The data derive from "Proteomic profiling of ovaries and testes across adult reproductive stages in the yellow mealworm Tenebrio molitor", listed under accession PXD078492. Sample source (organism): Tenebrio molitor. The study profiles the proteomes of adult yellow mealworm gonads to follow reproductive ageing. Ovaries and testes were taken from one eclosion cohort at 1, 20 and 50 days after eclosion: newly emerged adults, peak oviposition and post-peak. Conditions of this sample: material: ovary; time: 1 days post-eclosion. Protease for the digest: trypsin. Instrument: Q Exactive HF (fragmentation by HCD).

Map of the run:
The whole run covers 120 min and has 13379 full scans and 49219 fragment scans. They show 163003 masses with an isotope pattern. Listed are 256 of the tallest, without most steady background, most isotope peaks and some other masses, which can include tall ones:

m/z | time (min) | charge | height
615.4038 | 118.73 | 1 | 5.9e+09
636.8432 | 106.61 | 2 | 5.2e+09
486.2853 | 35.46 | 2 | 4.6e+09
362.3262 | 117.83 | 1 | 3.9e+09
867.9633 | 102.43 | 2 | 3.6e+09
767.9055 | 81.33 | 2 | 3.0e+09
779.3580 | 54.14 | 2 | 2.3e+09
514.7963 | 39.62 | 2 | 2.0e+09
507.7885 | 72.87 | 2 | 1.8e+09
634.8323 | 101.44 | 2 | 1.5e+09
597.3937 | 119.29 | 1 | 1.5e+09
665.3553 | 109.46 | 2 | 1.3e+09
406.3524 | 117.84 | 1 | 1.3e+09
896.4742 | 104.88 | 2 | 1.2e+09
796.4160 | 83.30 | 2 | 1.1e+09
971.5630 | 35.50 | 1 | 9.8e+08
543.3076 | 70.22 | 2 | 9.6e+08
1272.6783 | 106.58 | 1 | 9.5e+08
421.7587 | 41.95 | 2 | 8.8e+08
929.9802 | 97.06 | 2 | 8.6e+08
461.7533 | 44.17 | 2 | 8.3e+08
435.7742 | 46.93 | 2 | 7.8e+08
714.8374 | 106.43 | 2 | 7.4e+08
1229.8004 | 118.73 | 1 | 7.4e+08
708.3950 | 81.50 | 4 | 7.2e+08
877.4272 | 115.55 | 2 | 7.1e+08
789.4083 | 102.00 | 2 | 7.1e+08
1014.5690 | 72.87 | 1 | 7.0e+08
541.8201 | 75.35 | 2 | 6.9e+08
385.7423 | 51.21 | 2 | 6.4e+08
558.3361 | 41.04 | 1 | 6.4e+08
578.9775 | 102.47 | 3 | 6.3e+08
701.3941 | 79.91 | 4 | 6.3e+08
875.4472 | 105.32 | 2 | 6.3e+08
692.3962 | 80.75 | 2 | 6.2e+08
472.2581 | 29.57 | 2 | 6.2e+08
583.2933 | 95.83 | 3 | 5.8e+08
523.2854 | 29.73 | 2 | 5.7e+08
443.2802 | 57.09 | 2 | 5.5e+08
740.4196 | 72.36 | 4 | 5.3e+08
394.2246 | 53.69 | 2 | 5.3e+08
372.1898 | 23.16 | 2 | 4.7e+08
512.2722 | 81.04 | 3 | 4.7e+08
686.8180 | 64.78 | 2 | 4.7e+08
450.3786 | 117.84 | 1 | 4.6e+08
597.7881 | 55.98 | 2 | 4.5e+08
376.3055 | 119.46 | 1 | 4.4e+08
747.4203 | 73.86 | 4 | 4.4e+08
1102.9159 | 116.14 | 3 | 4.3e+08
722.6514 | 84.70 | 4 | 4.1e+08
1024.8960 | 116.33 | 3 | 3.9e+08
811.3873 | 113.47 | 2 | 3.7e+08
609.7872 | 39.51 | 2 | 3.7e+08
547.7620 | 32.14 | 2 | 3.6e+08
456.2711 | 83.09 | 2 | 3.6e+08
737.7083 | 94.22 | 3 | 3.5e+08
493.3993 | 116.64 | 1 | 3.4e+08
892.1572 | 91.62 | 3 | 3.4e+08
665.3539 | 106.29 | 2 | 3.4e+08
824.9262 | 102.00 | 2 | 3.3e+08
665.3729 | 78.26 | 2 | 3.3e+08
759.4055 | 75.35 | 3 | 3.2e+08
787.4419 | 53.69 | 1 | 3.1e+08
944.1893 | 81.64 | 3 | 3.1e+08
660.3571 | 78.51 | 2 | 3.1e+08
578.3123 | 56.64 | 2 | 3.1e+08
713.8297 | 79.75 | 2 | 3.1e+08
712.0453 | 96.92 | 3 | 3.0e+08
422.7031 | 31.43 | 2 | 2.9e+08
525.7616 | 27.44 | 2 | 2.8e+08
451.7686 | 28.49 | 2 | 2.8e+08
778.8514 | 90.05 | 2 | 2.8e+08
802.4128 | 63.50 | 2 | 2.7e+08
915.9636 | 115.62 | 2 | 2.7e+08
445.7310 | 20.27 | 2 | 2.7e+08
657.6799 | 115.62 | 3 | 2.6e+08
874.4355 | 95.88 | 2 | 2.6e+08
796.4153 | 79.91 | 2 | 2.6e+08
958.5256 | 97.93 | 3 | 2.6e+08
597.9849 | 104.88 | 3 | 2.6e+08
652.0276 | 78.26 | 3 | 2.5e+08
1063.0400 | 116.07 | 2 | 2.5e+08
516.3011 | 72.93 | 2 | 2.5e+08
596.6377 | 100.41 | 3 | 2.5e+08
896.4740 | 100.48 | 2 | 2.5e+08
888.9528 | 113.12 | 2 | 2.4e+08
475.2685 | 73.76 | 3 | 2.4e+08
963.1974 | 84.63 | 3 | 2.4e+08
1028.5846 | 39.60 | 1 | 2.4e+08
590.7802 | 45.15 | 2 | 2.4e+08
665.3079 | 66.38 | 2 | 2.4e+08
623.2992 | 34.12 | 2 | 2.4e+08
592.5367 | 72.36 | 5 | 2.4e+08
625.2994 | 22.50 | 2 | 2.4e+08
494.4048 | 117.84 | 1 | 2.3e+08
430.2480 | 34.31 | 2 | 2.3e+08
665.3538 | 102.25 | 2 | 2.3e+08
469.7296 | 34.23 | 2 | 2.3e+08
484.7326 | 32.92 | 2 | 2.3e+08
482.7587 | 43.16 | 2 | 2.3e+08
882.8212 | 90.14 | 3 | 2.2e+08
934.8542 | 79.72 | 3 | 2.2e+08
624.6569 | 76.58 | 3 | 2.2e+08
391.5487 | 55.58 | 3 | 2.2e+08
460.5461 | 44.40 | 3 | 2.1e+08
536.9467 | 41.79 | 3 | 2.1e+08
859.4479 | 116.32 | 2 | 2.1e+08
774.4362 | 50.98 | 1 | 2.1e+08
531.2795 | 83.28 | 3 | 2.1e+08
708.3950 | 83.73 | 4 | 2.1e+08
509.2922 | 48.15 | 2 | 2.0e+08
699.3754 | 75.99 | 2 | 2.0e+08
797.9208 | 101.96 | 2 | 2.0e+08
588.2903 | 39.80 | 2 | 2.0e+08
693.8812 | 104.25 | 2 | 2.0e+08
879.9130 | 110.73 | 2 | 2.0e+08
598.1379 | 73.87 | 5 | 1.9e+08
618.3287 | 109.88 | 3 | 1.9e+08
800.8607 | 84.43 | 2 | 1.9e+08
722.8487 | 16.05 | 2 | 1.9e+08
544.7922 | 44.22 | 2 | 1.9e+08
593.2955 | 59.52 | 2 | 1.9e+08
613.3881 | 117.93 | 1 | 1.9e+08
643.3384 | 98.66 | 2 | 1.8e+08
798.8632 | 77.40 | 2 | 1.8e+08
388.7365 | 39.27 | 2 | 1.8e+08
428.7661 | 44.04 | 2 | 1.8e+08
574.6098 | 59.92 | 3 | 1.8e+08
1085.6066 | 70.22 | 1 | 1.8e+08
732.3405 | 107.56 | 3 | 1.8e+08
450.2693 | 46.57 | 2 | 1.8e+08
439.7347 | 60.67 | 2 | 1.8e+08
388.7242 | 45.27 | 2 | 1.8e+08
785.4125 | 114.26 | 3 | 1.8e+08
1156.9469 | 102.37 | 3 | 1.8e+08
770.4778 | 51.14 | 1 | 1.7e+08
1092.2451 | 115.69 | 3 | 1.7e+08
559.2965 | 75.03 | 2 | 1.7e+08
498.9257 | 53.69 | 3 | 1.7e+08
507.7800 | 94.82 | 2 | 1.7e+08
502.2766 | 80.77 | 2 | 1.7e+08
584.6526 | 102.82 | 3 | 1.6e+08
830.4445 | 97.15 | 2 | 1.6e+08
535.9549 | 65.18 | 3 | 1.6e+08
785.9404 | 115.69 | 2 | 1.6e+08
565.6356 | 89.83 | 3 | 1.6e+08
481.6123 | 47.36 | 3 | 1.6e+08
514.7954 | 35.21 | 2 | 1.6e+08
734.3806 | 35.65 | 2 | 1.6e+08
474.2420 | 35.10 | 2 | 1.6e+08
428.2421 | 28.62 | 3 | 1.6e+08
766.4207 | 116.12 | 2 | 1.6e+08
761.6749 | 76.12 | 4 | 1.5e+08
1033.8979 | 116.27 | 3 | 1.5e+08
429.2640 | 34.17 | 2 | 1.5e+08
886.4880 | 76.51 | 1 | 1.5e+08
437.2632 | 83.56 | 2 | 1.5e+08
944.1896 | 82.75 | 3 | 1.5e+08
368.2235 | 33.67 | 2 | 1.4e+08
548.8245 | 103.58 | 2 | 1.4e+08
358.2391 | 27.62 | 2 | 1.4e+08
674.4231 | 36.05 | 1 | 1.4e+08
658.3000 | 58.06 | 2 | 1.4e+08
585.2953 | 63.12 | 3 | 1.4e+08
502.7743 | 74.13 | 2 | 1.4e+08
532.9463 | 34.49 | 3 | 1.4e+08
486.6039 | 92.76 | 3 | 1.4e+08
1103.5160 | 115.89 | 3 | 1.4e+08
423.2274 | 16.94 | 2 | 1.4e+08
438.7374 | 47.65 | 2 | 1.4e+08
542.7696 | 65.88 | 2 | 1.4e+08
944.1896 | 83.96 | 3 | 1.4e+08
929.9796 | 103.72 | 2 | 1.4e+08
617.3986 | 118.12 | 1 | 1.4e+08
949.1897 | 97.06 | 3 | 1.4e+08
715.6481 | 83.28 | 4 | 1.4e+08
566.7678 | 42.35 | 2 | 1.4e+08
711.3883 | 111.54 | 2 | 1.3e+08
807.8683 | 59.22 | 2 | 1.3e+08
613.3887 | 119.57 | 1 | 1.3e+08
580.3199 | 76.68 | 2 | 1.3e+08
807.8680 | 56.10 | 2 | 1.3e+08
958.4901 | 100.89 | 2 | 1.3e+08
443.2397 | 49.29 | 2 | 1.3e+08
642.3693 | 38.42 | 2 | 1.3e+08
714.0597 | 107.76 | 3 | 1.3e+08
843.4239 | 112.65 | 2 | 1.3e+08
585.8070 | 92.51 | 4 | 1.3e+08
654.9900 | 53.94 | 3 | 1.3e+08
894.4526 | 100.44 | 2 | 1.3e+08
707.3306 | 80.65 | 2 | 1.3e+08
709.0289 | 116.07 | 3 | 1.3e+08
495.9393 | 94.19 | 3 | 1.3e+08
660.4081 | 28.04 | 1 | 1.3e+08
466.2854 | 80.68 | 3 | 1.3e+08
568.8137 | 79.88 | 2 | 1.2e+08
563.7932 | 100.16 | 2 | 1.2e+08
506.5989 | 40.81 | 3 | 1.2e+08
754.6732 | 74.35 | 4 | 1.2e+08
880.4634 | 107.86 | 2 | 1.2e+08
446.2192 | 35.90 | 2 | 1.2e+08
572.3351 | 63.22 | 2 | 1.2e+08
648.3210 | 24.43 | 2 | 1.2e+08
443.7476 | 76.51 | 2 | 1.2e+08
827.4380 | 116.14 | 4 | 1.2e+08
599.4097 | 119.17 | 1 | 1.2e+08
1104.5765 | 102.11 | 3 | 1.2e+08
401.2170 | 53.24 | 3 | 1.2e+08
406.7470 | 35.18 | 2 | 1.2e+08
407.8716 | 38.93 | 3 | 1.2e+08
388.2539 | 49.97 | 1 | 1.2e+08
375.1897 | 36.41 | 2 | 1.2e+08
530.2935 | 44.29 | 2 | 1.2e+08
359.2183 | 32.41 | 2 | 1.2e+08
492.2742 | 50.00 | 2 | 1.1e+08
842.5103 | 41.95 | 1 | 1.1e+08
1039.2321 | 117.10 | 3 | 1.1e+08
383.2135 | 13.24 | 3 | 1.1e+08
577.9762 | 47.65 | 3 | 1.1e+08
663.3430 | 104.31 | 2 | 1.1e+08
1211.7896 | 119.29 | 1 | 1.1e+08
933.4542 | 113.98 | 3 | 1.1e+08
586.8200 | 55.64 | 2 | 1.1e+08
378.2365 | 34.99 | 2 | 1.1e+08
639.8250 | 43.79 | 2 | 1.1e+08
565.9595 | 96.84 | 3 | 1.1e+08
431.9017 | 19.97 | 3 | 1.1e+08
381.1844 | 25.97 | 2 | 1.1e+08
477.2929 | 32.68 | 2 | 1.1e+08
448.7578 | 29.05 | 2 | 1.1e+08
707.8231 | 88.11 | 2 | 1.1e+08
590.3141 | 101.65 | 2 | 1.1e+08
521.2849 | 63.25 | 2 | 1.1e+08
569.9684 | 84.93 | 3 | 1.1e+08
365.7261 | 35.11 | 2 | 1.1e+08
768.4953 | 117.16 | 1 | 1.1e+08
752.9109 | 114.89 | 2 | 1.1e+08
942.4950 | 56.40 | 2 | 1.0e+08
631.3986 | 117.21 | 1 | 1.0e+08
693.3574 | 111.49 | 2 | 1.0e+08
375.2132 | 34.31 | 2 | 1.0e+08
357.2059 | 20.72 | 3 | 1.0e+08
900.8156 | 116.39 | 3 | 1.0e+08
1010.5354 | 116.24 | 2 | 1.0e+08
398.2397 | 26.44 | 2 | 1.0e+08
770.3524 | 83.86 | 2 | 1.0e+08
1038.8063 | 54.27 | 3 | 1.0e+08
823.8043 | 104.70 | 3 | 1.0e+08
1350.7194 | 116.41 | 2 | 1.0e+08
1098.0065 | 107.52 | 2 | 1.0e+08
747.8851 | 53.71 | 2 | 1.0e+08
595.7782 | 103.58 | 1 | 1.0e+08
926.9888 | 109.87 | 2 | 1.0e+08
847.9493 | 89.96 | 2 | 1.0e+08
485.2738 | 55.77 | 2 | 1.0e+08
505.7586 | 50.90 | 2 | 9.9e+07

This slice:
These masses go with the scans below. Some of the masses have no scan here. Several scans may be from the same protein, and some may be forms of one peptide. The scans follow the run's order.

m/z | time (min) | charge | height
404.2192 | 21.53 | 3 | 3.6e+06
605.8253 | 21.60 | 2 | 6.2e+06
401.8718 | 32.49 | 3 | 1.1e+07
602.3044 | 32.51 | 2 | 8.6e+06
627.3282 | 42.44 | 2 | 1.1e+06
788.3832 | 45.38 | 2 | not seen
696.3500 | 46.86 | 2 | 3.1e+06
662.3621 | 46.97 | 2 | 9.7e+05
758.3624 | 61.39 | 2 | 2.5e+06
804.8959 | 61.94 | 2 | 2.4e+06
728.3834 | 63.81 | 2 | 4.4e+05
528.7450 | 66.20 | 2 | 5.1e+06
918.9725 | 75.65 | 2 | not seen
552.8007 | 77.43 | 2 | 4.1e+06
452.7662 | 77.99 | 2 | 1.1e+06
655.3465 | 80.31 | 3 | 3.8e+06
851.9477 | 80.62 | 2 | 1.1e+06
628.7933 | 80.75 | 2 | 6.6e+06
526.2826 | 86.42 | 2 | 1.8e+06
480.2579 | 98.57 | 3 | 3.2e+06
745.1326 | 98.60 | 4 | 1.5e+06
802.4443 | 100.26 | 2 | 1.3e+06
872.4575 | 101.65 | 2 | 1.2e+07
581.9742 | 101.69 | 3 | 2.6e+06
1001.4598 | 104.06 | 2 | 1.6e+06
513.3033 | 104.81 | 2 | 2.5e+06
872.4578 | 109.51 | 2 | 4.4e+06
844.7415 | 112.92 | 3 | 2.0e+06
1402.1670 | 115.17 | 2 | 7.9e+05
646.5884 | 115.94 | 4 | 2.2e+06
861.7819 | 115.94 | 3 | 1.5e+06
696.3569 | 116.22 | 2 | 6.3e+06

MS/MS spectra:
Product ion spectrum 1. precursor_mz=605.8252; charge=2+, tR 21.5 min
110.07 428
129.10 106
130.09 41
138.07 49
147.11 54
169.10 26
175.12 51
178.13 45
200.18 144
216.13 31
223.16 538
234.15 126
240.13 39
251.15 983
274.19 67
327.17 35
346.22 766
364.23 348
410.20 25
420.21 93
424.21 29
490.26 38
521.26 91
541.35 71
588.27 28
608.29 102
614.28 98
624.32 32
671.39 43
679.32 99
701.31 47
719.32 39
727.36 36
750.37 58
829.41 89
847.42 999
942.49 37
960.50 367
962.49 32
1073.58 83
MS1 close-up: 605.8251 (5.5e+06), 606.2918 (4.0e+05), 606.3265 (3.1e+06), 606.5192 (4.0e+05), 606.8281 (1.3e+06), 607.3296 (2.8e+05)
Rank 1: HLIPAASTGESK (0.99)
Ion assignments: Imm-H at 110.07, y1-H2O at 129.10, y1-NH3 at 130.09, y1 at 147.11, int(PA) at 169.10, y2-H2O at 216.13, a2 at 223.16, y2 at 234.15, int(PAA) at 240.13, b2 at 251.15, int(PAAS) at 327.17, b3-H2O at 346.22, b3 at 364.23, y4 at 420.21, y9 2+ at 424.21, y5 at 521.26, y6 at 608.29, y7 at 679.32, y8 at 750.37, y9-H2O at 829.41, y9 at 847.42, y10-H2O at 942.49, y10 at 960.50, y11 at 1073.58

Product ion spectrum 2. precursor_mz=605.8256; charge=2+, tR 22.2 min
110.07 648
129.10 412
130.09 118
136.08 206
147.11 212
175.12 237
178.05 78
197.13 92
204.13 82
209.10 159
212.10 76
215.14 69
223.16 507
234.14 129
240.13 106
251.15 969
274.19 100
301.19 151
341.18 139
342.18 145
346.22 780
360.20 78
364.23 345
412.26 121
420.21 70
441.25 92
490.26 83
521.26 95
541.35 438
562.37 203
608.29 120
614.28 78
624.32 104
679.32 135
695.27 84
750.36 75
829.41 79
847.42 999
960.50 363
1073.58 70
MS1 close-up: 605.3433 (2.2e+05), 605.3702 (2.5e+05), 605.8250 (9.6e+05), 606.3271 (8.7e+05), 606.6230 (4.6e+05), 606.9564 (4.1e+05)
The same precursor as scan 1. The peaks in common include scan 1's y4, y5, y6, y7, y8, y9, y10 and y11.
Rank 1: HLIPAASTGESK (0.99)
Ion assignments: Imm-H at 110.07, y1-H2O at 129.10, y1-NH3 at 130.09, y1 at 147.11, a2 at 223.16, y2 at 234.14, int(PAA) at 240.13, b2 at 251.15, b3-H2O at 346.22, b3 at 364.23, y4 at 420.21, y5 at 521.26, y6 at 608.29, y7 at 679.32, y8 at 750.36, y9-H2O at 829.41, y9 at 847.42, y10 at 960.50, y11 at 1073.58

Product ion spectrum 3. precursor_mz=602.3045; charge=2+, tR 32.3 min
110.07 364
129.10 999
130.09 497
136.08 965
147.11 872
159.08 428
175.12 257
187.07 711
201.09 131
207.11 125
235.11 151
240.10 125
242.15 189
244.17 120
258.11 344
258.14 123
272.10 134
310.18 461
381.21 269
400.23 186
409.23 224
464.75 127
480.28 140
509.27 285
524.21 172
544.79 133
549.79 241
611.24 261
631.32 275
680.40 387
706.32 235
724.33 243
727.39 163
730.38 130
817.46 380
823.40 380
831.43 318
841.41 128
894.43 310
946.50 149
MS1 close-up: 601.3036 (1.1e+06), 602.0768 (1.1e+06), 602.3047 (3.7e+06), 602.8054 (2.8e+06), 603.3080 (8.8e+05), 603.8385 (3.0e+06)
Rank 1: DAAEHSLVAYK (0.99)
Ion assignments: Imm-H at 110.07, y1-H2O at 129.10, y1-NH3 at 130.09, Imm-Y at 136.08, y1 at 147.11, a2 at 159.08, b2 at 187.07, int(AE) at 201.09, int(AY-CO) at 207.11, int(AY) at 235.11, b3-H2O at 240.10, b3 at 258.11, y2 at 310.18, y3 at 381.21, y7-H2O 2+ at 400.23, y7 2+ at 409.23, y8-H2O 2+ at 464.75, y4 at 480.28, y9 2+ at 509.27, b5 at 524.21, y10 2+ at 544.79, b6 at 611.24, y6 at 680.40, b7-H2O at 706.32, b7 at 724.33, y7 at 817.46, b8 at 823.40, b9 at 894.43, y8 at 946.50

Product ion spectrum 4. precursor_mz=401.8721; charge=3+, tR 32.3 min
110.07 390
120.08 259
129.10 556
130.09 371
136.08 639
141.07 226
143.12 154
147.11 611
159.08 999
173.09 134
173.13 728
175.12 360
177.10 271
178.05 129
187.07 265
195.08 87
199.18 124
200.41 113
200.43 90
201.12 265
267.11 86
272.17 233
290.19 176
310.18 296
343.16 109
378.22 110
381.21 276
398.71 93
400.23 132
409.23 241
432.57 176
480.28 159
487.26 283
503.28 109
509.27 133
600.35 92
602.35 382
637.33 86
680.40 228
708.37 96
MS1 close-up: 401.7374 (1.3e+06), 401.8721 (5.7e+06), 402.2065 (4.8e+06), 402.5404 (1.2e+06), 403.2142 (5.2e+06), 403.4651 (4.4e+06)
The same neutral mass as scan 3, in a different charge state and at about the same time. Shared peaks include scan 3's b2, y1, y2, y3, y4, y6, y7 2+ and y9 2+.
Rank 1: DAAEHSLVAYK (0.99)
Ion assignments: Imm-H at 110.07, y1-H2O at 129.10, y1-NH3 at 130.09, Imm-Y at 136.08, y1 at 147.11, a2 at 159.08, int(SL-CO) at 173.13, b2 at 187.07, int(SL) at 201.12, int(EH) at 267.11, y2 at 310.18, y3 at 381.21, y7-H2O 2+ at 400.23, y7 2+ at 409.23, y4 at 480.28, y9 2+ at 509.27, y6 at 680.40

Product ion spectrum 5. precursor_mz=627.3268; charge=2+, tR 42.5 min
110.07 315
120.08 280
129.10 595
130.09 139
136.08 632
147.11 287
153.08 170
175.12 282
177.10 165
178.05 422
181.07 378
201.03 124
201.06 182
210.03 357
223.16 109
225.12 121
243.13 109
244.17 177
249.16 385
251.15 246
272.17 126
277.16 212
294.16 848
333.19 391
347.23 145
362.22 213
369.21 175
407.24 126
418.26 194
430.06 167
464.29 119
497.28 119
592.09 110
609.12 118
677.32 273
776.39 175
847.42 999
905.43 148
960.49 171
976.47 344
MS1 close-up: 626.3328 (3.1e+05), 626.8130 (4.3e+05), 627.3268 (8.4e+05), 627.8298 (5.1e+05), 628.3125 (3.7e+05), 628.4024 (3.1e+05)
Rank 1: [+43.0058]-HLIPAASTGESK (0.40)
Ion assignments: Imm-H at 110.07, y1-H2O at 129.10, y1-NH3 at 130.09, y1 at 147.11, a1 at 153.08, b1 at 181.07, b2 at 294.16, b3 at 407.24, y9 at 847.42, y10 at 960.49

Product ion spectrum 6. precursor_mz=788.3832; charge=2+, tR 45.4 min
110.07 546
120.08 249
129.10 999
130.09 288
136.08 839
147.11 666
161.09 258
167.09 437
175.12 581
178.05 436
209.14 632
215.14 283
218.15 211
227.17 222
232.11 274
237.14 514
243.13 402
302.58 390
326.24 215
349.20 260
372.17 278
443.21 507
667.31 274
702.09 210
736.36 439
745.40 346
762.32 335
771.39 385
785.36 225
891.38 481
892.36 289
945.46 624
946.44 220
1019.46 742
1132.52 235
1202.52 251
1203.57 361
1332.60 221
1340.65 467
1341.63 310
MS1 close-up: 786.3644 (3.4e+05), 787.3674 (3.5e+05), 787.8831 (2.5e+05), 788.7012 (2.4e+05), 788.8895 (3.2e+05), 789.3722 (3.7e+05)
Rank 1: IEEAIKEAEEEER selected as M+1 (0.99)
Ion assignments: y1 at 175.12, a2 at 215.14, b2 at 243.13, b3 at 372.17, b4 at 443.21, y6 at 762.32, y7 at 891.38, y8 at 1019.46, y10 at 1203.57

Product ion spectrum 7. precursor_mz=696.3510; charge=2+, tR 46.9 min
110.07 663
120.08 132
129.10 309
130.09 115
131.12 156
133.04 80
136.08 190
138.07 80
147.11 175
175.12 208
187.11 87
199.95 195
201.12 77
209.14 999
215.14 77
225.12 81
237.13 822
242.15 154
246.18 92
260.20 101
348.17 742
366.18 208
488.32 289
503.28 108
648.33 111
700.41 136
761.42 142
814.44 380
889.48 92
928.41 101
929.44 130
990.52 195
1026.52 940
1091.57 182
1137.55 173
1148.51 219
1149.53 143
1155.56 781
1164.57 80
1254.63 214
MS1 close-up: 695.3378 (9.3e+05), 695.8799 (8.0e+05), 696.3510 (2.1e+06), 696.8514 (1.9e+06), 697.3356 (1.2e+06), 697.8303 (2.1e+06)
Rank 1: HVEPDNPDILSR (0.99)
Ion assignments: Imm-H at 110.07, y1 at 175.12, int(LS) at 201.12, a2 at 209.14, b2 at 237.13, b3-H2O at 348.17, b3 at 366.18, y4 at 488.32, y7 at 814.44, y9 at 1026.52, y10-H2O at 1137.55, y10 at 1155.56, y11 at 1254.63

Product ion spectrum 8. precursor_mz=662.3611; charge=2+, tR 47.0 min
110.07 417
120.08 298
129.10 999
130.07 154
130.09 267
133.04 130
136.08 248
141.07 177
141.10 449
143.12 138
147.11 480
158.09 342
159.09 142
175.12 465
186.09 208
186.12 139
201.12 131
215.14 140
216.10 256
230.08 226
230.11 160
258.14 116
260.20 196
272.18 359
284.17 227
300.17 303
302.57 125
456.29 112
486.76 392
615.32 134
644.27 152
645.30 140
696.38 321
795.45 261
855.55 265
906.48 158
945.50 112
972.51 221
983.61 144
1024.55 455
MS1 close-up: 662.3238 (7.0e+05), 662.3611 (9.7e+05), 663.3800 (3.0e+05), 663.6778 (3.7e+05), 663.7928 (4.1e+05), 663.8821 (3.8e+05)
Rank 1: LWTQVGQNIHK (0.99)
Ion assignments: Imm-H at 110.07, y1-H2O at 129.10, y1-NH3 at 130.09, y1 at 147.11, Imm-W at 159.09, a2 at 272.18, y2 at 284.17, b2 at 300.17, y6 at 696.38, y7 at 795.45, y8-NH3 at 906.48, y9 at 1024.55

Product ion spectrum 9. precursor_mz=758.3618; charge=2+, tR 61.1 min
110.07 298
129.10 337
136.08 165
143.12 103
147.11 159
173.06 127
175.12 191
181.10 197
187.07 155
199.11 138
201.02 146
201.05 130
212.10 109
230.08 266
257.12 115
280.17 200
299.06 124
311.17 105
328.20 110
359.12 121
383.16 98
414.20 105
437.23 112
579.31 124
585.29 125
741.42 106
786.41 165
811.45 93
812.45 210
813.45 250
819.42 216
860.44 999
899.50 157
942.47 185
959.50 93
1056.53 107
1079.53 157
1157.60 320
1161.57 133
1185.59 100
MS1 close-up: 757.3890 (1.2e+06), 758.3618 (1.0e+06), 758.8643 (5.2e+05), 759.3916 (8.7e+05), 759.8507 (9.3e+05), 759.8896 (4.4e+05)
Rank 1: DGGEPTVPSTIADEK (0.90)
Ion assignments: y1-H2O at 129.10, y1 at 147.11, b2 at 173.06, b3 at 230.08, b4 at 359.12, y11 2+ at 579.31, int(PSTIAD) at 585.29, y8 at 860.44, y9-NH3 at 942.47, y9 at 959.50, y11 at 1157.60

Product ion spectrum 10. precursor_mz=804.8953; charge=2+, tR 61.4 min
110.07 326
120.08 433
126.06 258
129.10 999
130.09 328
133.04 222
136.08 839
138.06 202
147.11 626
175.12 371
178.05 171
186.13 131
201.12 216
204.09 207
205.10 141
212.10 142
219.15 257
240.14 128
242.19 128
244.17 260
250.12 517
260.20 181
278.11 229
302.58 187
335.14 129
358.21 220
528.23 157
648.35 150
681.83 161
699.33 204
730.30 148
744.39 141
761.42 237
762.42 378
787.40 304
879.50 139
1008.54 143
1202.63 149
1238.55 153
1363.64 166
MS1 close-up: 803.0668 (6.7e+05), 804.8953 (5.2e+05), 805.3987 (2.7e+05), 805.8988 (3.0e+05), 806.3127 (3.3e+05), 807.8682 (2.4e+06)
Rank 1: VFC[+57.0215]GHEYTLQNLK (0.99)
Ion assignments: Imm-H at 110.07, Imm-F at 120.08, y1-H2O at 129.10, y1-NH3 at 130.09, Imm-C(cam) at 133.04, Imm-Y at 136.08, y1 at 147.11, a2 at 219.15, y2-H2O at 242.19, y2 at 260.20, y11 2+ at 681.83, b6 at 730.30, y7 at 879.50, y8 at 1008.54, y10 at 1202.63

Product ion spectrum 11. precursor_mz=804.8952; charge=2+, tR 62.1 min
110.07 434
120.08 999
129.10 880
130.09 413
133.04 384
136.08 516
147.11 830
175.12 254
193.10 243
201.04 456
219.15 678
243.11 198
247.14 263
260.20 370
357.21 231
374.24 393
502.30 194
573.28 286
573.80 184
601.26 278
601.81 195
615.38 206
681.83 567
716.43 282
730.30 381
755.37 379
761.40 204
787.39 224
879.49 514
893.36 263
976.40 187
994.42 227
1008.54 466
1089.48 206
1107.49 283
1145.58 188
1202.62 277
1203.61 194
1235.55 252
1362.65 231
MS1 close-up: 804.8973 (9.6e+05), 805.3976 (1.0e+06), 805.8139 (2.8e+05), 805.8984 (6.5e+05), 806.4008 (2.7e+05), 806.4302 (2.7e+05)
Same precursor as scan 10. Shared peaks include scan 10's b6, y1, y2, y7, y8, y10 and y11 2+.
Rank 1: VFC[+57.0215]GHEYTLQNLK (0.99)
Ion assignments: Imm-H at 110.07, Imm-F at 120.08, y1-H2O at 129.10, y1-NH3 at 130.09, Imm-C(cam) at 133.04, Imm-Y at 136.08, y1 at 147.11, a2 at 219.15, int(QN) at 243.11, b2 at 247.14, y2 at 260.20, y3-NH3 at 357.21, y3 at 374.24, y4 at 502.30, b5 at 601.26, y10 2+ at 601.81, y5 at 615.38, y11 2+ at 681.83, y6 at 716.43, b6 at 730.30, y12 2+ at 755.37, y7 at 879.49, b7 at 893.36, b8-H2O at 976.40, b8 at 994.42, y8 at 1008.54, b9-H2O at 1089.48, b9 at 1107.49, y9 at 1145.58, y10 at 1202.62, b10 at 1235.55, y11 at 1362.65

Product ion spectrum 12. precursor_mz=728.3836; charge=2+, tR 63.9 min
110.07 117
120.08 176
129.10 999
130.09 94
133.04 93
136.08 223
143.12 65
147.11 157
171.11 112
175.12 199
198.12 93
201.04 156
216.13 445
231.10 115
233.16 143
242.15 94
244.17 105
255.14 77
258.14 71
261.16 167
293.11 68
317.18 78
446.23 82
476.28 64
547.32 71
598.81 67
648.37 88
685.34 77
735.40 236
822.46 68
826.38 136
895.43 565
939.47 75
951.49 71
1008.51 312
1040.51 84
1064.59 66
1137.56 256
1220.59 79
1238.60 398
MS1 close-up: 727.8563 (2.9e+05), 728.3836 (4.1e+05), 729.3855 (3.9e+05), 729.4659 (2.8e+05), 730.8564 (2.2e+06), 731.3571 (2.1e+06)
Rank 1: EYVLEAASLHPAR (0.90)
Ion assignments: Imm-H at 110.07, Imm-Y at 136.08, y1 at 175.12, b2 at 293.11, y8 at 822.46, y9 at 951.49, y10 at 1064.59

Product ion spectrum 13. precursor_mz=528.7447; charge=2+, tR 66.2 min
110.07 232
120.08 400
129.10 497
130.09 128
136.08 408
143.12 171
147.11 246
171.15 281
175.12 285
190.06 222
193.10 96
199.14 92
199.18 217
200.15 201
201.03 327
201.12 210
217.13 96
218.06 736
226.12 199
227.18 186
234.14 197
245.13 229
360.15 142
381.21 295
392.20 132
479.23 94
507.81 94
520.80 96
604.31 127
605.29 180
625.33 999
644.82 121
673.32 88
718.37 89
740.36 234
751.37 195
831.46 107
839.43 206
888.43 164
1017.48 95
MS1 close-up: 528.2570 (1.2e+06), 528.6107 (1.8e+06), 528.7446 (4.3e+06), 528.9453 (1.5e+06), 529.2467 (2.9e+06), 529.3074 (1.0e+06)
Rank 1: GC[+57.0215]VDPFFSK (0.99)
Ion assignments: Imm-F at 120.08, y1-H2O at 129.10, y1-NH3 at 130.09, y1 at 147.11, a2 at 190.06, int(PF-CO) at 217.13, b2 at 218.06, y2 at 234.14, int(PF) at 245.13, int(DPF) at 360.15, y3 at 381.21, int(PFF) at 392.20, int(PFFS) at 479.23, y5 at 625.33, y6 at 740.36, y7 at 839.43
Apparently also in the isolation window: VVPSALEHFETAQR, 3+, precursor 528.61. Ions: y1 at 175.12, b2 at 199.14, y5 at 604.31, y6 at 751.37, y7 at 888.43, y8 at 1017.48

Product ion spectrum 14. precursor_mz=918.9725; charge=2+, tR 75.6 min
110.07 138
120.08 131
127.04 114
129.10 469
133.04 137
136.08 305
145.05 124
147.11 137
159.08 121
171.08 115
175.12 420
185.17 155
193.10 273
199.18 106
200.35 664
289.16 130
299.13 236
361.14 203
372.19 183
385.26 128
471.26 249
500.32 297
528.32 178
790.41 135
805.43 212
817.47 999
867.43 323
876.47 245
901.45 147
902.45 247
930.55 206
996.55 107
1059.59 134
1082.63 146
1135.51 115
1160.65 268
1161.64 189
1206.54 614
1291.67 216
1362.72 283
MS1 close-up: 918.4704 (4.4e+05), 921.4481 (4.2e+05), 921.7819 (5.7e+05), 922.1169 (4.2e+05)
Rank 1: SASDIAMTELPPTHPIR selected as M+1 (0.99)
Ion assignments: Imm-H at 110.07, b2 at 159.08, y1 at 175.12, b4 at 361.14, y3 at 385.26, y7 at 817.47, y8 at 930.55, y9 at 1059.59, y10 at 1160.65, y11 at 1291.67, y12 at 1362.72

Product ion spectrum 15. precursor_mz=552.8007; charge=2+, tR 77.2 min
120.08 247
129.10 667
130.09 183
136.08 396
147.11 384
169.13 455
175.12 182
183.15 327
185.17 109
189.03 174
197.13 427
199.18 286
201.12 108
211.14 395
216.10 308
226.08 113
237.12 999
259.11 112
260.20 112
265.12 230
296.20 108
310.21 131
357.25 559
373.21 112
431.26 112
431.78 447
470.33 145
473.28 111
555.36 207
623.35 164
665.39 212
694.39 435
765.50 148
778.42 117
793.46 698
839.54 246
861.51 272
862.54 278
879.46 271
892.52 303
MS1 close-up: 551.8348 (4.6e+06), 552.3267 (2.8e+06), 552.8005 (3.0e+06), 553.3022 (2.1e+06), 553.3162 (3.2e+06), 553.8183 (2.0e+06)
Rank 1: NEPVLEYLK (0.80)
Ion assignments: y1-H2O at 129.10, y1-NH3 at 130.09, Imm-Y at 136.08, y1 at 147.11, a2 at 216.10, b2-H2O at 226.08, y2 at 260.20, y7 2+ at 431.26, y5 at 665.39, y7 at 861.51
Apparently also in the isolation window: LPVVAATIYR, 2+, precursor 551.83. Ions: y1 at 175.12, b2 at 211.14, b3 at 310.21, y5 at 623.35, y6 at 694.39, y7 at 793.46, y8 at 892.52

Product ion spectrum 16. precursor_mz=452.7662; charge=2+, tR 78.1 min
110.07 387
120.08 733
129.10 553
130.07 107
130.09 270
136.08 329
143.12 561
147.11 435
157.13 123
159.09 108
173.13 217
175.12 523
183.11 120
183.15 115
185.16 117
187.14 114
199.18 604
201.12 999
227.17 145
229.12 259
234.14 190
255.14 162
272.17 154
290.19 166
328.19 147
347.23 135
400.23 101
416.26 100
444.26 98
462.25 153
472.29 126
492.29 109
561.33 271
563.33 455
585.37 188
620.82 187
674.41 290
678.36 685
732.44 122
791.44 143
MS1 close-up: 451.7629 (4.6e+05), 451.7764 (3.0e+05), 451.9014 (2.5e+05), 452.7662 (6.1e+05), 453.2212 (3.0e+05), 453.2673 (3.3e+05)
Rank 1: DLIVDLSK selected as M+2 (0.99)
Ion assignments: y1-H2O at 129.10, y1-NH3 at 130.09, y1 at 147.11, a2 at 201.12, b2 at 229.12, y2 at 234.14, int(IVD) at 328.19, y3 at 347.23, y4 at 462.25, y5 at 561.33, y6 at 674.41

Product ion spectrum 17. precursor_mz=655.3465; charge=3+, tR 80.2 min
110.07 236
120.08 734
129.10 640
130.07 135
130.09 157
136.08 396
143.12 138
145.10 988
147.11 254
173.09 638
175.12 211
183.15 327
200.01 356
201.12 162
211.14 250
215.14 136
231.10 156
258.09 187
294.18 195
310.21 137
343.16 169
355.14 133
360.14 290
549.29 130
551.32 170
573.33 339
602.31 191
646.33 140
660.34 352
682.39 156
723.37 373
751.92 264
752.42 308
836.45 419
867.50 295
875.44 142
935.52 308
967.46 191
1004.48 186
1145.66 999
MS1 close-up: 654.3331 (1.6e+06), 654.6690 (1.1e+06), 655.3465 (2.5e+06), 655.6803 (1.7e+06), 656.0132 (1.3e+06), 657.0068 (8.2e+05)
Rank 1: TASTTEEVPIVIGDKEFK (0.99)
Ion assignments: Imm-F at 120.08, y1-H2O at 129.10, y1-NH3 at 130.09, a2 at 145.10, y1 at 147.11, b2 at 173.09, int(PI-CO) at 183.15, int(PI) at 211.14, int(TE) at 231.10, y2 at 294.18, int(VPI) at 310.21, b4-H2O at 343.16, int(TEE) at 360.14, y4 at 551.32, y10 2+ at 573.33, y6 at 723.37, y13 2+ at 751.92, y13 2+ 13C at 752.42, y7 at 836.45, y8 at 935.52, y10 at 1145.66

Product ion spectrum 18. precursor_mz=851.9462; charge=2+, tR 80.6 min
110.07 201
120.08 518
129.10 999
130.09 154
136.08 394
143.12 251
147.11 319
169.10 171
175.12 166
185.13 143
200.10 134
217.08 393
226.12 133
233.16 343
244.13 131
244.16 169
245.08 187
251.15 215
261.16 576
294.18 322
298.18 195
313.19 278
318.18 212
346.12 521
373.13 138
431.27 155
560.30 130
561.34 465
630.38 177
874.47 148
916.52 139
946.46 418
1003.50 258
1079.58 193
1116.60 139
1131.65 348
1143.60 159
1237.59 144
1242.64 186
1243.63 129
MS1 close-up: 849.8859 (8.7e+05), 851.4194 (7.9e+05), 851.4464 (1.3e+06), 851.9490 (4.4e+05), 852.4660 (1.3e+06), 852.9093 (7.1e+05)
Rank 1: IAQFYYADKDLLNK selected as M+1 (0.99)
Ion assignments: Imm-F at 120.08, y1-H2O at 129.10, y1-NH3 at 130.09, Imm-Y at 136.08, y1 at 147.11, b2 at 185.13, y2-NH3 at 244.13, y2 at 261.16, b3 at 313.19, y8 at 916.52, y9 at 1079.58, y10 at 1242.64

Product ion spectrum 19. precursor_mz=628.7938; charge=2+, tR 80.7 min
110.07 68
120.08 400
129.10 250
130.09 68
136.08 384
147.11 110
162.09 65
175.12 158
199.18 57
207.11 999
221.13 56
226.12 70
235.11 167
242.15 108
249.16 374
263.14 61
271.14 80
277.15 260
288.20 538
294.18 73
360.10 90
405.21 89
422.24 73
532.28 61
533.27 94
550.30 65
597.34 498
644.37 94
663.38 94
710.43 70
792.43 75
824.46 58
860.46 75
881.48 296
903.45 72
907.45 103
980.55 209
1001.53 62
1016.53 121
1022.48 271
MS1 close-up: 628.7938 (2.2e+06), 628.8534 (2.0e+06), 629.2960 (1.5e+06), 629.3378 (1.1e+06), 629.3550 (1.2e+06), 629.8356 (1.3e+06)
Rank 1: SFDDELQQFK (0.99)
Ion assignments: Imm-F at 120.08, y1-H2O at 129.10, y1-NH3 at 130.09, y1 at 147.11, a2 at 207.11, b2 at 235.11, int(LQ) at 242.15, y2-NH3 at 277.15, y2 at 294.18, int(DDE) at 360.10, y3-NH3 at 405.21, y3 at 422.24, y4-NH3 at 533.27, y4 at 550.30, y5 at 663.38, y6 at 792.43, y7 at 907.45, y8 at 1022.48
Apparently also in the isolation window: IYVGNLPPDIR, 2+, precursor 628.85. Ions: y1 at 175.12, y2 at 288.20, y5 at 597.34, y6 at 710.43, y7 at 824.46, y8 at 881.48, y9 at 980.55

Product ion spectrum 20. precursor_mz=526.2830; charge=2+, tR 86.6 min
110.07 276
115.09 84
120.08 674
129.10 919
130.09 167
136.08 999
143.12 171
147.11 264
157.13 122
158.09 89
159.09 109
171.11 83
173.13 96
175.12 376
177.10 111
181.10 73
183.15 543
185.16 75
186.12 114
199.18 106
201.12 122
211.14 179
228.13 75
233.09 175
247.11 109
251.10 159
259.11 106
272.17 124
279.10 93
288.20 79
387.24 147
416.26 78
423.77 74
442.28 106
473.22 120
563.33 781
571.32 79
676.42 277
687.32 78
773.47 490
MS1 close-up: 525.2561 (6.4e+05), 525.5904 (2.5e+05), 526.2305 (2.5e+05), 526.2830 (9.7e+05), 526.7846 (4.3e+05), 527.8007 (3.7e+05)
Rank 1: YDPIFQLR (0.99)
Ion assignments: Imm-F at 120.08, Imm-Y at 136.08, y1-NH3 at 158.09, y1 at 175.12, int(PI-CO) at 183.15, int(PI) at 211.14, a2 at 251.10, b2 at 279.10, y2 at 288.20, y6 2+ at 387.24, y3 at 416.26, y4 at 563.33, y5 at 676.42, y6 at 773.47

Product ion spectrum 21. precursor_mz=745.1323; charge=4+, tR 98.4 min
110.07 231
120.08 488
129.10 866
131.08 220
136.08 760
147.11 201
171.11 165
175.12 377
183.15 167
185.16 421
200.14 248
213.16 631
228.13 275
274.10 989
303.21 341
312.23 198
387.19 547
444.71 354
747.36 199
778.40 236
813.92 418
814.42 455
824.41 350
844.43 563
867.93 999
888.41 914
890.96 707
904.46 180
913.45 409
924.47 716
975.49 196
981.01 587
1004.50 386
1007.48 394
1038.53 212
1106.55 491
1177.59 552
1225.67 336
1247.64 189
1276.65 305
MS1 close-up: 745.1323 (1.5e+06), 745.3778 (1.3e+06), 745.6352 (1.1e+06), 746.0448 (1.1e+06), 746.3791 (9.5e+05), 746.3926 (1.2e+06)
Rank 1: YILRPDFLAHAEEAPGPLVPEDEDKR (0.60)
Ion assignments: Imm-H at 110.07, Imm-F at 120.08, Imm-Y at 136.08, y1 at 175.12, y2 at 303.21, y7 2+ at 444.71, b13 2+ at 778.40, b14 2+ at 813.92, b14 2+ 13C at 814.42, y7 at 888.41, b16 2+ at 890.96

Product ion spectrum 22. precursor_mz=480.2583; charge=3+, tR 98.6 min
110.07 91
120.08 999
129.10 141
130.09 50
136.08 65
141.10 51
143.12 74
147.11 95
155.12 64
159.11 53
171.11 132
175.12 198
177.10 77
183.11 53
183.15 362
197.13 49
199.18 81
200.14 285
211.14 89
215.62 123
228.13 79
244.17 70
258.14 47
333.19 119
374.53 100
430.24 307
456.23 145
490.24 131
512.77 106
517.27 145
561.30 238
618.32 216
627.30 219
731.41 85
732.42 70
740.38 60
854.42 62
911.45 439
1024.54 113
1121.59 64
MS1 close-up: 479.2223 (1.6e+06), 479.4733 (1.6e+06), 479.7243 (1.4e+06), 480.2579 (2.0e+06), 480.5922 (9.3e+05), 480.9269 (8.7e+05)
Rank 1: IGFPIGNLHWER (0.99)
Ion assignments: Imm-H at 110.07, Imm-F at 120.08, a2 at 143.12, b2 at 171.11, y1 at 175.12, int(PI-CO) at 183.15, int(NL-CO) at 200.14, int(PI) at 211.14, int(NL) at 228.13, y9 3+ at 374.53, y7 2+ at 456.23, y3 at 490.24, y8 2+ at 512.77, y9 2+ at 561.30, y4 at 627.30, y5 at 740.38, y6 at 854.42, y7 at 911.45, y8 at 1024.54, y9 at 1121.59

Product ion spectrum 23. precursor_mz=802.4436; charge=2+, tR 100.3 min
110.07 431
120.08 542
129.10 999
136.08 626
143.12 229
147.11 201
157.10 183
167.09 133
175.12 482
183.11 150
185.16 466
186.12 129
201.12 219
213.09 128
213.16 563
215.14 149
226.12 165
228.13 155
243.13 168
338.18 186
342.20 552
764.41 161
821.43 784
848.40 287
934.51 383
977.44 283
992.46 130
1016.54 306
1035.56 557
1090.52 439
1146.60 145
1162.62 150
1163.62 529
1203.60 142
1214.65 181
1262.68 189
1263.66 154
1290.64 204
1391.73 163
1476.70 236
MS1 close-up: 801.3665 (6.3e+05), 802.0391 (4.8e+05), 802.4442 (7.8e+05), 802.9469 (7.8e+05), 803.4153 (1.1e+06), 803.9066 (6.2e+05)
Rank 1: VLEVQTLGTNNFLR (0.99)
Ion assignments: Imm-F at 120.08, y1 at 175.12, a2 at 185.16, b2 at 213.16, int(TL) at 215.14, int(VQ) at 228.13, int(LE) at 243.13, b3 at 342.20, y6 at 764.41, y7 at 821.43, y8 at 934.51, y9 at 1035.56, y10-NH3 at 1146.60, y10 at 1163.62, y11 at 1262.68, y12 at 1391.73

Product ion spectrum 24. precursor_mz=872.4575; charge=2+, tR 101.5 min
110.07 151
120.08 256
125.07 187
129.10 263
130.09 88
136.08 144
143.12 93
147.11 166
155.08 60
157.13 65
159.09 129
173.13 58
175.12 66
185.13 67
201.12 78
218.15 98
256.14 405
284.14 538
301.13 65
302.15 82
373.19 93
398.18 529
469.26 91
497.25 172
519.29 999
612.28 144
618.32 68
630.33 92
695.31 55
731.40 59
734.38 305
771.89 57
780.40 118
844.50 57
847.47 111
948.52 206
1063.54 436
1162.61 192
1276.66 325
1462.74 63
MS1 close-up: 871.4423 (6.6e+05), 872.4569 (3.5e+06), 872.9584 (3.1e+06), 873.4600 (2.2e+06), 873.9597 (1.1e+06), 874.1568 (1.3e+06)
Rank 1: LAPWNVDTISQPGFAK (0.99)
Ion assignments: Imm-F at 120.08, y1-H2O at 129.10, y1-NH3 at 130.09, y1 at 147.11, int(PG) at 155.08, a2 at 157.13, Imm-W at 159.09, b2 at 185.13, y2-NH3 at 201.12, y2 at 218.15, int(PW-CO) at 256.14, int(PW) at 284.14, int(WN) at 301.13, int(PGF) at 302.15, int(PGFA) at 373.19, int(PWN) at 398.18, int(PWNV) at 497.25, y5 at 519.29, int(PWNVD) at 612.28, y6-NH3 at 630.33, y7 at 734.38, y14-NH3 2+ at 771.89, y14 2+ at 780.40, y8 at 847.47, y9 at 948.52, y10 at 1063.54, y11 at 1162.61, y12 at 1276.66, y13 at 1462.74

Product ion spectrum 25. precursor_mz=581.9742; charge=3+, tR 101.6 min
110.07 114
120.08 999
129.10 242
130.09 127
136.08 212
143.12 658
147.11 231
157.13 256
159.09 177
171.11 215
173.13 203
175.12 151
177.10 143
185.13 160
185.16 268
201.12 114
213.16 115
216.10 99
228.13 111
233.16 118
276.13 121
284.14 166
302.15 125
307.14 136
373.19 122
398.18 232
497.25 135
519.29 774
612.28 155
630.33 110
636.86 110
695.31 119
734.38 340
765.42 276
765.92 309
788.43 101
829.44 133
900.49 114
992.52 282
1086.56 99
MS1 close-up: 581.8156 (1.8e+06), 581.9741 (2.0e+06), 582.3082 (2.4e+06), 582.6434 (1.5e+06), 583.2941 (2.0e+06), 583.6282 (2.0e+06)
The same neutral mass as scan 24, in a different charge state and at about the same time. Recurring here: that scan's b2, y1, y5 and y7.
Rank 1: LAPWNVDTISQPGFAK (0.90)
Ion assignments: Imm-F at 120.08, y1-H2O at 129.10, y1-NH3 at 130.09, y1 at 147.11, a2 at 157.13, Imm-W at 159.09, b2 at 185.13, y2-NH3 at 201.12, int(SQ) at 216.10, int(GFA) at 276.13, int(PW) at 284.14, int(PGF) at 302.15, int(PGFA) at 373.19, int(PWN) at 398.18, int(PWNV) at 497.25, y5 at 519.29, int(PWNVD) at 612.28, y6-NH3 at 630.33, y7 at 734.38, y8-H2O at 829.44, b9-H2O at 992.52

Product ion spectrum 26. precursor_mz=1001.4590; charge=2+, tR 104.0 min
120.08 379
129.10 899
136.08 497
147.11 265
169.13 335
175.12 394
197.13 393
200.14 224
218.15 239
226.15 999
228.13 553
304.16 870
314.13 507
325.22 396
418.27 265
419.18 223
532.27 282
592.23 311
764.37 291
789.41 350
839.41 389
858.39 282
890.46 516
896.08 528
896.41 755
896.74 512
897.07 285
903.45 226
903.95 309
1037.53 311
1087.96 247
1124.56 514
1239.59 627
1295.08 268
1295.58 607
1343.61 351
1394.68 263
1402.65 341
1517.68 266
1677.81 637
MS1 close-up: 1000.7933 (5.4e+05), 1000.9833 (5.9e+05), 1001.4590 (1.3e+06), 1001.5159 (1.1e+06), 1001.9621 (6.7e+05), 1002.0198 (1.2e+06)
Rank 1: IGDPTDYDSFTSAVIDER selected as M+1 (0.99)
Ion assignments: Imm-F at 120.08, Imm-Y at 136.08, y1 at 175.12, y2 at 304.16, int(DPT) at 314.13, y3 at 419.18, y4 at 532.27, int(PTDYD) at 592.23, y7 at 789.41, y15 2+ at 858.39, y8 at 890.46, y9 at 1037.53, y10 at 1124.56, y11 at 1239.59, y12 at 1402.65, y13 at 1517.68

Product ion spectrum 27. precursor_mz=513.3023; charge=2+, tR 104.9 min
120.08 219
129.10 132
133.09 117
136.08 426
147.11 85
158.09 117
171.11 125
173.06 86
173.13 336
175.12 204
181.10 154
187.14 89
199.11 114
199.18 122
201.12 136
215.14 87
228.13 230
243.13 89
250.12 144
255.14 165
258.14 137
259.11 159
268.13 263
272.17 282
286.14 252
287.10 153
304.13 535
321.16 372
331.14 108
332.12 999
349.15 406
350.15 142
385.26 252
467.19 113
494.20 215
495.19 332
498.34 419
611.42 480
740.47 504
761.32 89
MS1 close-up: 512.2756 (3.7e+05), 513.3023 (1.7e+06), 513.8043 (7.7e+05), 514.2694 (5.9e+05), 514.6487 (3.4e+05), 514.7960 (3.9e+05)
Rank 1: DGLELLLPR (0.99)
Ion assignments: y1-NH3 at 158.09, b2 at 173.06, y1 at 175.12, y2-NH3 at 255.14, a3 at 258.14, b3-H2O at 268.13, y2 at 272.17, b3 at 286.14, y3 at 385.26, y4 at 498.34, y5 at 611.42, y6 at 740.47

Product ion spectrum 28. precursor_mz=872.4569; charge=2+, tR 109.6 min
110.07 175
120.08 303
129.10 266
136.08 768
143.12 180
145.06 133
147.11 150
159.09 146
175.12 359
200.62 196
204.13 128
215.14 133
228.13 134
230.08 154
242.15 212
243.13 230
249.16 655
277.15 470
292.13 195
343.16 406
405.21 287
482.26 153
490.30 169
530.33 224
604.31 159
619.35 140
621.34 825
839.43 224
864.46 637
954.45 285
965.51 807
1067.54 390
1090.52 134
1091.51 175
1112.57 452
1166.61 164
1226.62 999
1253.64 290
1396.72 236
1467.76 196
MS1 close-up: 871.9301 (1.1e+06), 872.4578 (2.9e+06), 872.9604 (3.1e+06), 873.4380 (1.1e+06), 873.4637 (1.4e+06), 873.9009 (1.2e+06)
Rank 1: YLAGINFTGSVPTFTR (0.99)
Ion assignments: Imm-F at 120.08, Imm-Y at 136.08, int(GS) at 145.06, y1 at 175.12, int(IN) at 228.13, int(LAG) at 242.15, a2 at 249.16, b2 at 277.15, b4 at 405.21, y5-NH3 at 604.31, y5 at 621.34, y8 at 864.46, y9 at 965.51, y10 at 1112.57, y11 at 1226.62, y13 at 1396.72, y14 at 1467.76

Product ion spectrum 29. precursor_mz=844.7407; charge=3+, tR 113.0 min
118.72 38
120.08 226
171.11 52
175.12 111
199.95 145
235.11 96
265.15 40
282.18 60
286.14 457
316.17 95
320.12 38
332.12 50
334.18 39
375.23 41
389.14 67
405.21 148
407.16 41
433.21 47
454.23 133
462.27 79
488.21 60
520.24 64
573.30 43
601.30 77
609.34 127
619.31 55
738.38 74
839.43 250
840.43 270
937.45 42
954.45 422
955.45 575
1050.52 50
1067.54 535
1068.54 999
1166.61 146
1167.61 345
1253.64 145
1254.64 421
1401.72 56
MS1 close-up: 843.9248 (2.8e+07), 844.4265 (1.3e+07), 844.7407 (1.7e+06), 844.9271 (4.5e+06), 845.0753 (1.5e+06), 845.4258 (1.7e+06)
Rank 1: unassigned
Part of the spectrum fits: LGDFSVIDTEFSSIR, 2+, precursor 843.42. Ions: b2 at 171.11, y1 at 175.12, b3 at 286.14, y3 at 375.23, b4 at 433.21, y4 at 462.27, b5 at 520.24, y5 at 609.34, b6 at 619.31, y6 at 738.38, y7 at 839.43, y8 at 954.45, y9 at 1067.54, y10 at 1166.61, y11 at 1253.64

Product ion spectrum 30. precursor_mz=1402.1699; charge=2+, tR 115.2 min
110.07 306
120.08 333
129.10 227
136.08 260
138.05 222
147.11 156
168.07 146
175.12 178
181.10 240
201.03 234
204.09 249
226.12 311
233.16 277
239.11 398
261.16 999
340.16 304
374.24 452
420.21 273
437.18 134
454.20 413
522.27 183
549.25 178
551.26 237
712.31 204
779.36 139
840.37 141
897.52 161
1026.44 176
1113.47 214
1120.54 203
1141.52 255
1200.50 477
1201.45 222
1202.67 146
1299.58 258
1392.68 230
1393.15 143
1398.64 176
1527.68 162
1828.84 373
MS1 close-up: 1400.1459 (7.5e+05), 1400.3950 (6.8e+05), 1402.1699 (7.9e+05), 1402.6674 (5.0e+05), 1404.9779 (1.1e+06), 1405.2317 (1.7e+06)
Rank 1: LFIFPQNNPGFEVVSSGEQYESGEK selected as M+1 (0.99)
Ion assignments: Imm-F at 120.08, y1-H2O at 129.10, Imm-Y at 136.08, y1 at 147.11, int(PQ) at 226.12, a2 at 233.16, b2 at 261.16, int(PQN) at 340.16, b3 at 374.24, y4 at 420.21, int(PQNN) at 454.20, y5 at 549.25, int(PQNNP) at 551.26, y6 at 712.31, y7 at 840.37, y9 at 1026.44, y10 at 1113.47, y21 2+ at 1141.52, y11 at 1200.50, y12 at 1299.58, precursor-NH3 2+ at 1393.15, y13 at 1398.64, y14 at 1527.68

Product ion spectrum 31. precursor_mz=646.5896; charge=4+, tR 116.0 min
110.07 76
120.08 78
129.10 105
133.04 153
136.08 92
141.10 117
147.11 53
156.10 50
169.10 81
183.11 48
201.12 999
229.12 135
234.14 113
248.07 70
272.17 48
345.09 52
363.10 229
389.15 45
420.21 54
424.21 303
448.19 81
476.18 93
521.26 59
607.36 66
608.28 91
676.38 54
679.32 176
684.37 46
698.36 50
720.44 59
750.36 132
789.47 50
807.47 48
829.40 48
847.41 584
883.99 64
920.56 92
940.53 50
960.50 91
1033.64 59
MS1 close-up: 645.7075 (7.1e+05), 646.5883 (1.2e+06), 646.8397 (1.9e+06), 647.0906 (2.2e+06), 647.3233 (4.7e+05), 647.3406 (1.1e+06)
Compared with scan 2, this peptide measures about 1372.69 Da heavier. The peaks in common include that scan's y1, y2, y4, y5, y7, y8, y9 and y10.
Rank 1: DIC[+57.0215]SDILTVLDKHLIPAASTGESK (0.99)
Ion assignments: Imm-H at 110.07, y1-H2O at 129.10, Imm-C(cam) at 133.04, int(PA-CO) at 141.10, y1 at 147.11, int(PA) at 169.10, a2 at 201.12, b2 at 229.12, y2 at 234.14, int(C[+57.0215]S) at 248.07, int(C[+57.0215]SD-H2O) at 345.09, int(C[+57.0215]SD) at 363.10, b3 at 389.15, y4 at 420.21, y9 2+ at 424.21, a4 at 448.19, b4 at 476.18, y5 at 521.26, y7 at 679.32, y8 at 750.36, y9-H2O at 829.40, y9 at 847.41, y17 2+ at 883.99, y18 2+ at 940.53, y10 at 960.50

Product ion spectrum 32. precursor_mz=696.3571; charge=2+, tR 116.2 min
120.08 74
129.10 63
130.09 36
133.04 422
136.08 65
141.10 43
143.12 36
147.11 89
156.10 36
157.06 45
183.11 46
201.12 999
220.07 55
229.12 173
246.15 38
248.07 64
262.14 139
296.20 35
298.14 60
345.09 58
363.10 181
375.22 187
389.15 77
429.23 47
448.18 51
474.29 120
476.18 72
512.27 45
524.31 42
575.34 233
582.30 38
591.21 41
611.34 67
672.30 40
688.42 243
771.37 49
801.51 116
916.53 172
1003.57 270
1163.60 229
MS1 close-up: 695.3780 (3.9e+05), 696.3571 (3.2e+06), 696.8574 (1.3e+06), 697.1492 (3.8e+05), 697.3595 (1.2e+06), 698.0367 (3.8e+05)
Compared with scan 31, the neutral mass is about 1191.63 Da lighter. The peaks in common include that scan's b2, b3, b4 and y1.
Rank 1: DIC[+57.0215]SDILTVLDK (0.99)
Ion assignments: y1-H2O at 129.10, y1-NH3 at 130.09, Imm-C(cam) at 133.04, y1 at 147.11, a2 at 201.12, int(C[+57.0215]S-CO) at 220.07, b2 at 229.12, int(C[+57.0215]S) at 248.07, y2 at 262.14, int(C[+57.0215]SD-H2O) at 345.09, int(C[+57.0215]SD) at 363.10, y3 at 375.22, b3 at 389.15, int(SDIL) at 429.23, a4 at 448.18, y4 at 474.29, b4 at 476.18, y5 at 575.34, y10 2+ at 582.30, b5 at 591.21, y6 at 688.42, y7 at 801.51, y8 at 916.53, y9 at 1003.57, y10 at 1163.60

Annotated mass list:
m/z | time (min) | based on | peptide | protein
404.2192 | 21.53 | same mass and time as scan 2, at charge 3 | HLIPAASTGESK | 14-3-3 protein epsilon (A0A8J6HEC3)
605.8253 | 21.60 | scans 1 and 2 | HLIPAASTGESK | 14-3-3 protein epsilon (A0A8J6HEC3)
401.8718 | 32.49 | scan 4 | DAAEHSLVAYK | 14-3-3 protein epsilon (A0A8J6HEC3)
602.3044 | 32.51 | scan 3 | DAAEHSLVAYK | 14-3-3 protein epsilon (A0A8J6HEC3)
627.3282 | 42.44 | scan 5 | [+43.0058]-HLIPAASTGESK (only a guess) | 14-3-3 protein epsilon (A0A8J6HEC3), if the peptide is right
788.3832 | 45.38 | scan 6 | IEEAIKEAEEEER selected as M+1 | Hsp90 co-chaperone Cdc37 (A0A8J6H8E3)
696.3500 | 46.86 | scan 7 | HVEPDNPDILSR | Hydroxyacylglutathione hydrolase C-terminal domain-containing protein (A0A8J6H7W1)
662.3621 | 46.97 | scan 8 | LWTQVGQNIHK | Multifunctional fusion protein (A0A8J6L9A6)
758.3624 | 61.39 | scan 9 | DGGEPTVPSTIADEK | Hydroxyacylglutathione hydrolase C-terminal domain-containing protein (A0A8J6H7W1)
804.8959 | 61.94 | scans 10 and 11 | VFC[+57.0215]GHEYTLQNLK | Hydroxyacylglutathione hydrolase C-terminal domain-containing protein (A0A8J6H7W1)
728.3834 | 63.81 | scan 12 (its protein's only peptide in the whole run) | EYVLEAASLHPAR | N-acetylglucosamine-6-phosphate deacetylase (A0A8J6H6H3) (rests on one peptide)
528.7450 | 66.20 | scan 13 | GC[+57.0215]VDPFFSK | Hsp90 co-chaperone Cdc37 (A0A8J6H8E3)
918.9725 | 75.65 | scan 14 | SASDIAMTELPPTHPIR selected as M+1 | 14-3-3 protein epsilon (A0A8J6HEC3)
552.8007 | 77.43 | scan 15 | NEPVLEYLK (uncertain) | Multifunctional fusion protein (A0A8J6L9A6), if the peptide is right
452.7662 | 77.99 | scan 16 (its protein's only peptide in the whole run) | DLIVDLSK selected as M+2 | Uncharacterized protein (A0A8J6HY74) (rests on one peptide)
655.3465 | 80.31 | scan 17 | TASTTEEVPIVIGDKEFK | Multifunctional fusion protein (A0A8J6L9A6)
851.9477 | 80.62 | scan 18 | IAQFYYADKDLLNK selected as M+1 | Multifunctional fusion protein (A0A8J6L9A6)
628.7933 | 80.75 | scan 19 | SFDDELQQFK | Hsp90 co-chaperone Cdc37 (A0A8J6H8E3)
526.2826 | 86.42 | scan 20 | YDPIFQLR | NADH dehydrogenase [ubiquinone] 1 alpha subcomplex subunit 9, mitochondrial (A0A8J6HNG8)
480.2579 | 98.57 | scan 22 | IGFPIGNLHWER | NADH dehydrogenase [ubiquinone] 1 alpha subcomplex subunit 9, mitochondrial (A0A8J6HNG8)
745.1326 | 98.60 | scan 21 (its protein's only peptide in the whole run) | YILRPDFLAHAEEAPGPLVPEDEDKR (uncertain) | Uncharacterized protein (A0A8J6HY74), if the peptide is right (rests on one peptide)
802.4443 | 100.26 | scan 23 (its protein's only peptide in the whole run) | VLEVQTLGTNNFLR | Mitochondrial proton/calcium exchanger protein (A0A8J6H7E7) (rests on one peptide)
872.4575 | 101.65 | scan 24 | LAPWNVDTISQPGFAK | Hsp90 co-chaperone Cdc37 (A0A8J6H8E3)
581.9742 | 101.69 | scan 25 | LAPWNVDTISQPGFAK | Hsp90 co-chaperone Cdc37 (A0A8J6H8E3)
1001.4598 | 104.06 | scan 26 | IGDPTDYDSFTSAVIDER selected as M+1 | Multifunctional fusion protein (A0A8J6L9A6)
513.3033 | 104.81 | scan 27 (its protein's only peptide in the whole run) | DGLELLLPR | Uncharacterized protein (A0A8J6HLH4) (rests on one peptide)
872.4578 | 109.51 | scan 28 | YLAGINFTGSVPTFTR | Multifunctional fusion protein (A0A8J6L9A6)
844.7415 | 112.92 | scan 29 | unlabelled | -
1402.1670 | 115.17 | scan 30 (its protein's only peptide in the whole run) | LFIFPQNNPGFEVVSSGEQYESGEK selected as M+1 | Uncharacterized protein (A0A8J6HY74) (rests on one peptide)
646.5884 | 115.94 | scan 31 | DIC[+57.0215]SDILTVLDKHLIPAASTGESK | 14-3-3 protein epsilon (A0A8J6HEC3)
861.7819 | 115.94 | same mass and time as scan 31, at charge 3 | DIC[+57.0215]SDILTVLDKHLIPAASTGESK | 14-3-3 protein epsilon (A0A8J6HEC3)
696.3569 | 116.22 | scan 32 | DIC[+57.0215]SDILTVLDK | 14-3-3 protein epsilon (A0A8J6HEC3)

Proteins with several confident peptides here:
- Scans 1, 2, 3, 4, 14, 31 and 32: 5 peptides of 14-3-3 protein epsilon (GEV33_009685, A0A8J6HEC3). These scans cover residues 217-240 and 265-292 of its 411 residues. Scan 5 may belong here too.
- Scans 6, 13, 19, 24 and 25: 4 peptides of Hsp90 co-chaperone Cdc37 (GEV33_008825, A0A8J6H8E3). These scans cover residues 109-124, 232-240, 251-260 and 271-283 of its 376 residues.
- Scans 7, 9, 10 and 11: 3 peptides of Hydroxyacylglutathione hydrolase C-terminal domain-containing protein (GEV33_009136, A0A8J6H7W1). These scans cover residues 18-30, 34-45 and 54-68 of its 106 residues.
- Scans 8, 17, 18, 26 and 28: 5 peptides of Multifunctional fusion protein (GEV33_012093, A0A8J6L9A6). These scans cover residues 47-64, 81-94, 259-285 and 358-375 of its 544 residues. Scan 15 may belong here too.
- Scans 16 and 30: 2 peptides of Uncharacterized protein (GEV33_000568, A0A8J6HY74). These scans cover residues 185-192 and 370-394 of its 600 residues. Scan 21 may belong here too.
- Scans 20 and 22: 2 peptides of NADH dehydrogenase [ubiquinone] 1 alpha subcomplex subunit 9, mitochondrial (GEV33_005110, A0A8J6HNG8). These scans cover residues 448-455 and 464-475 of its 537 residues.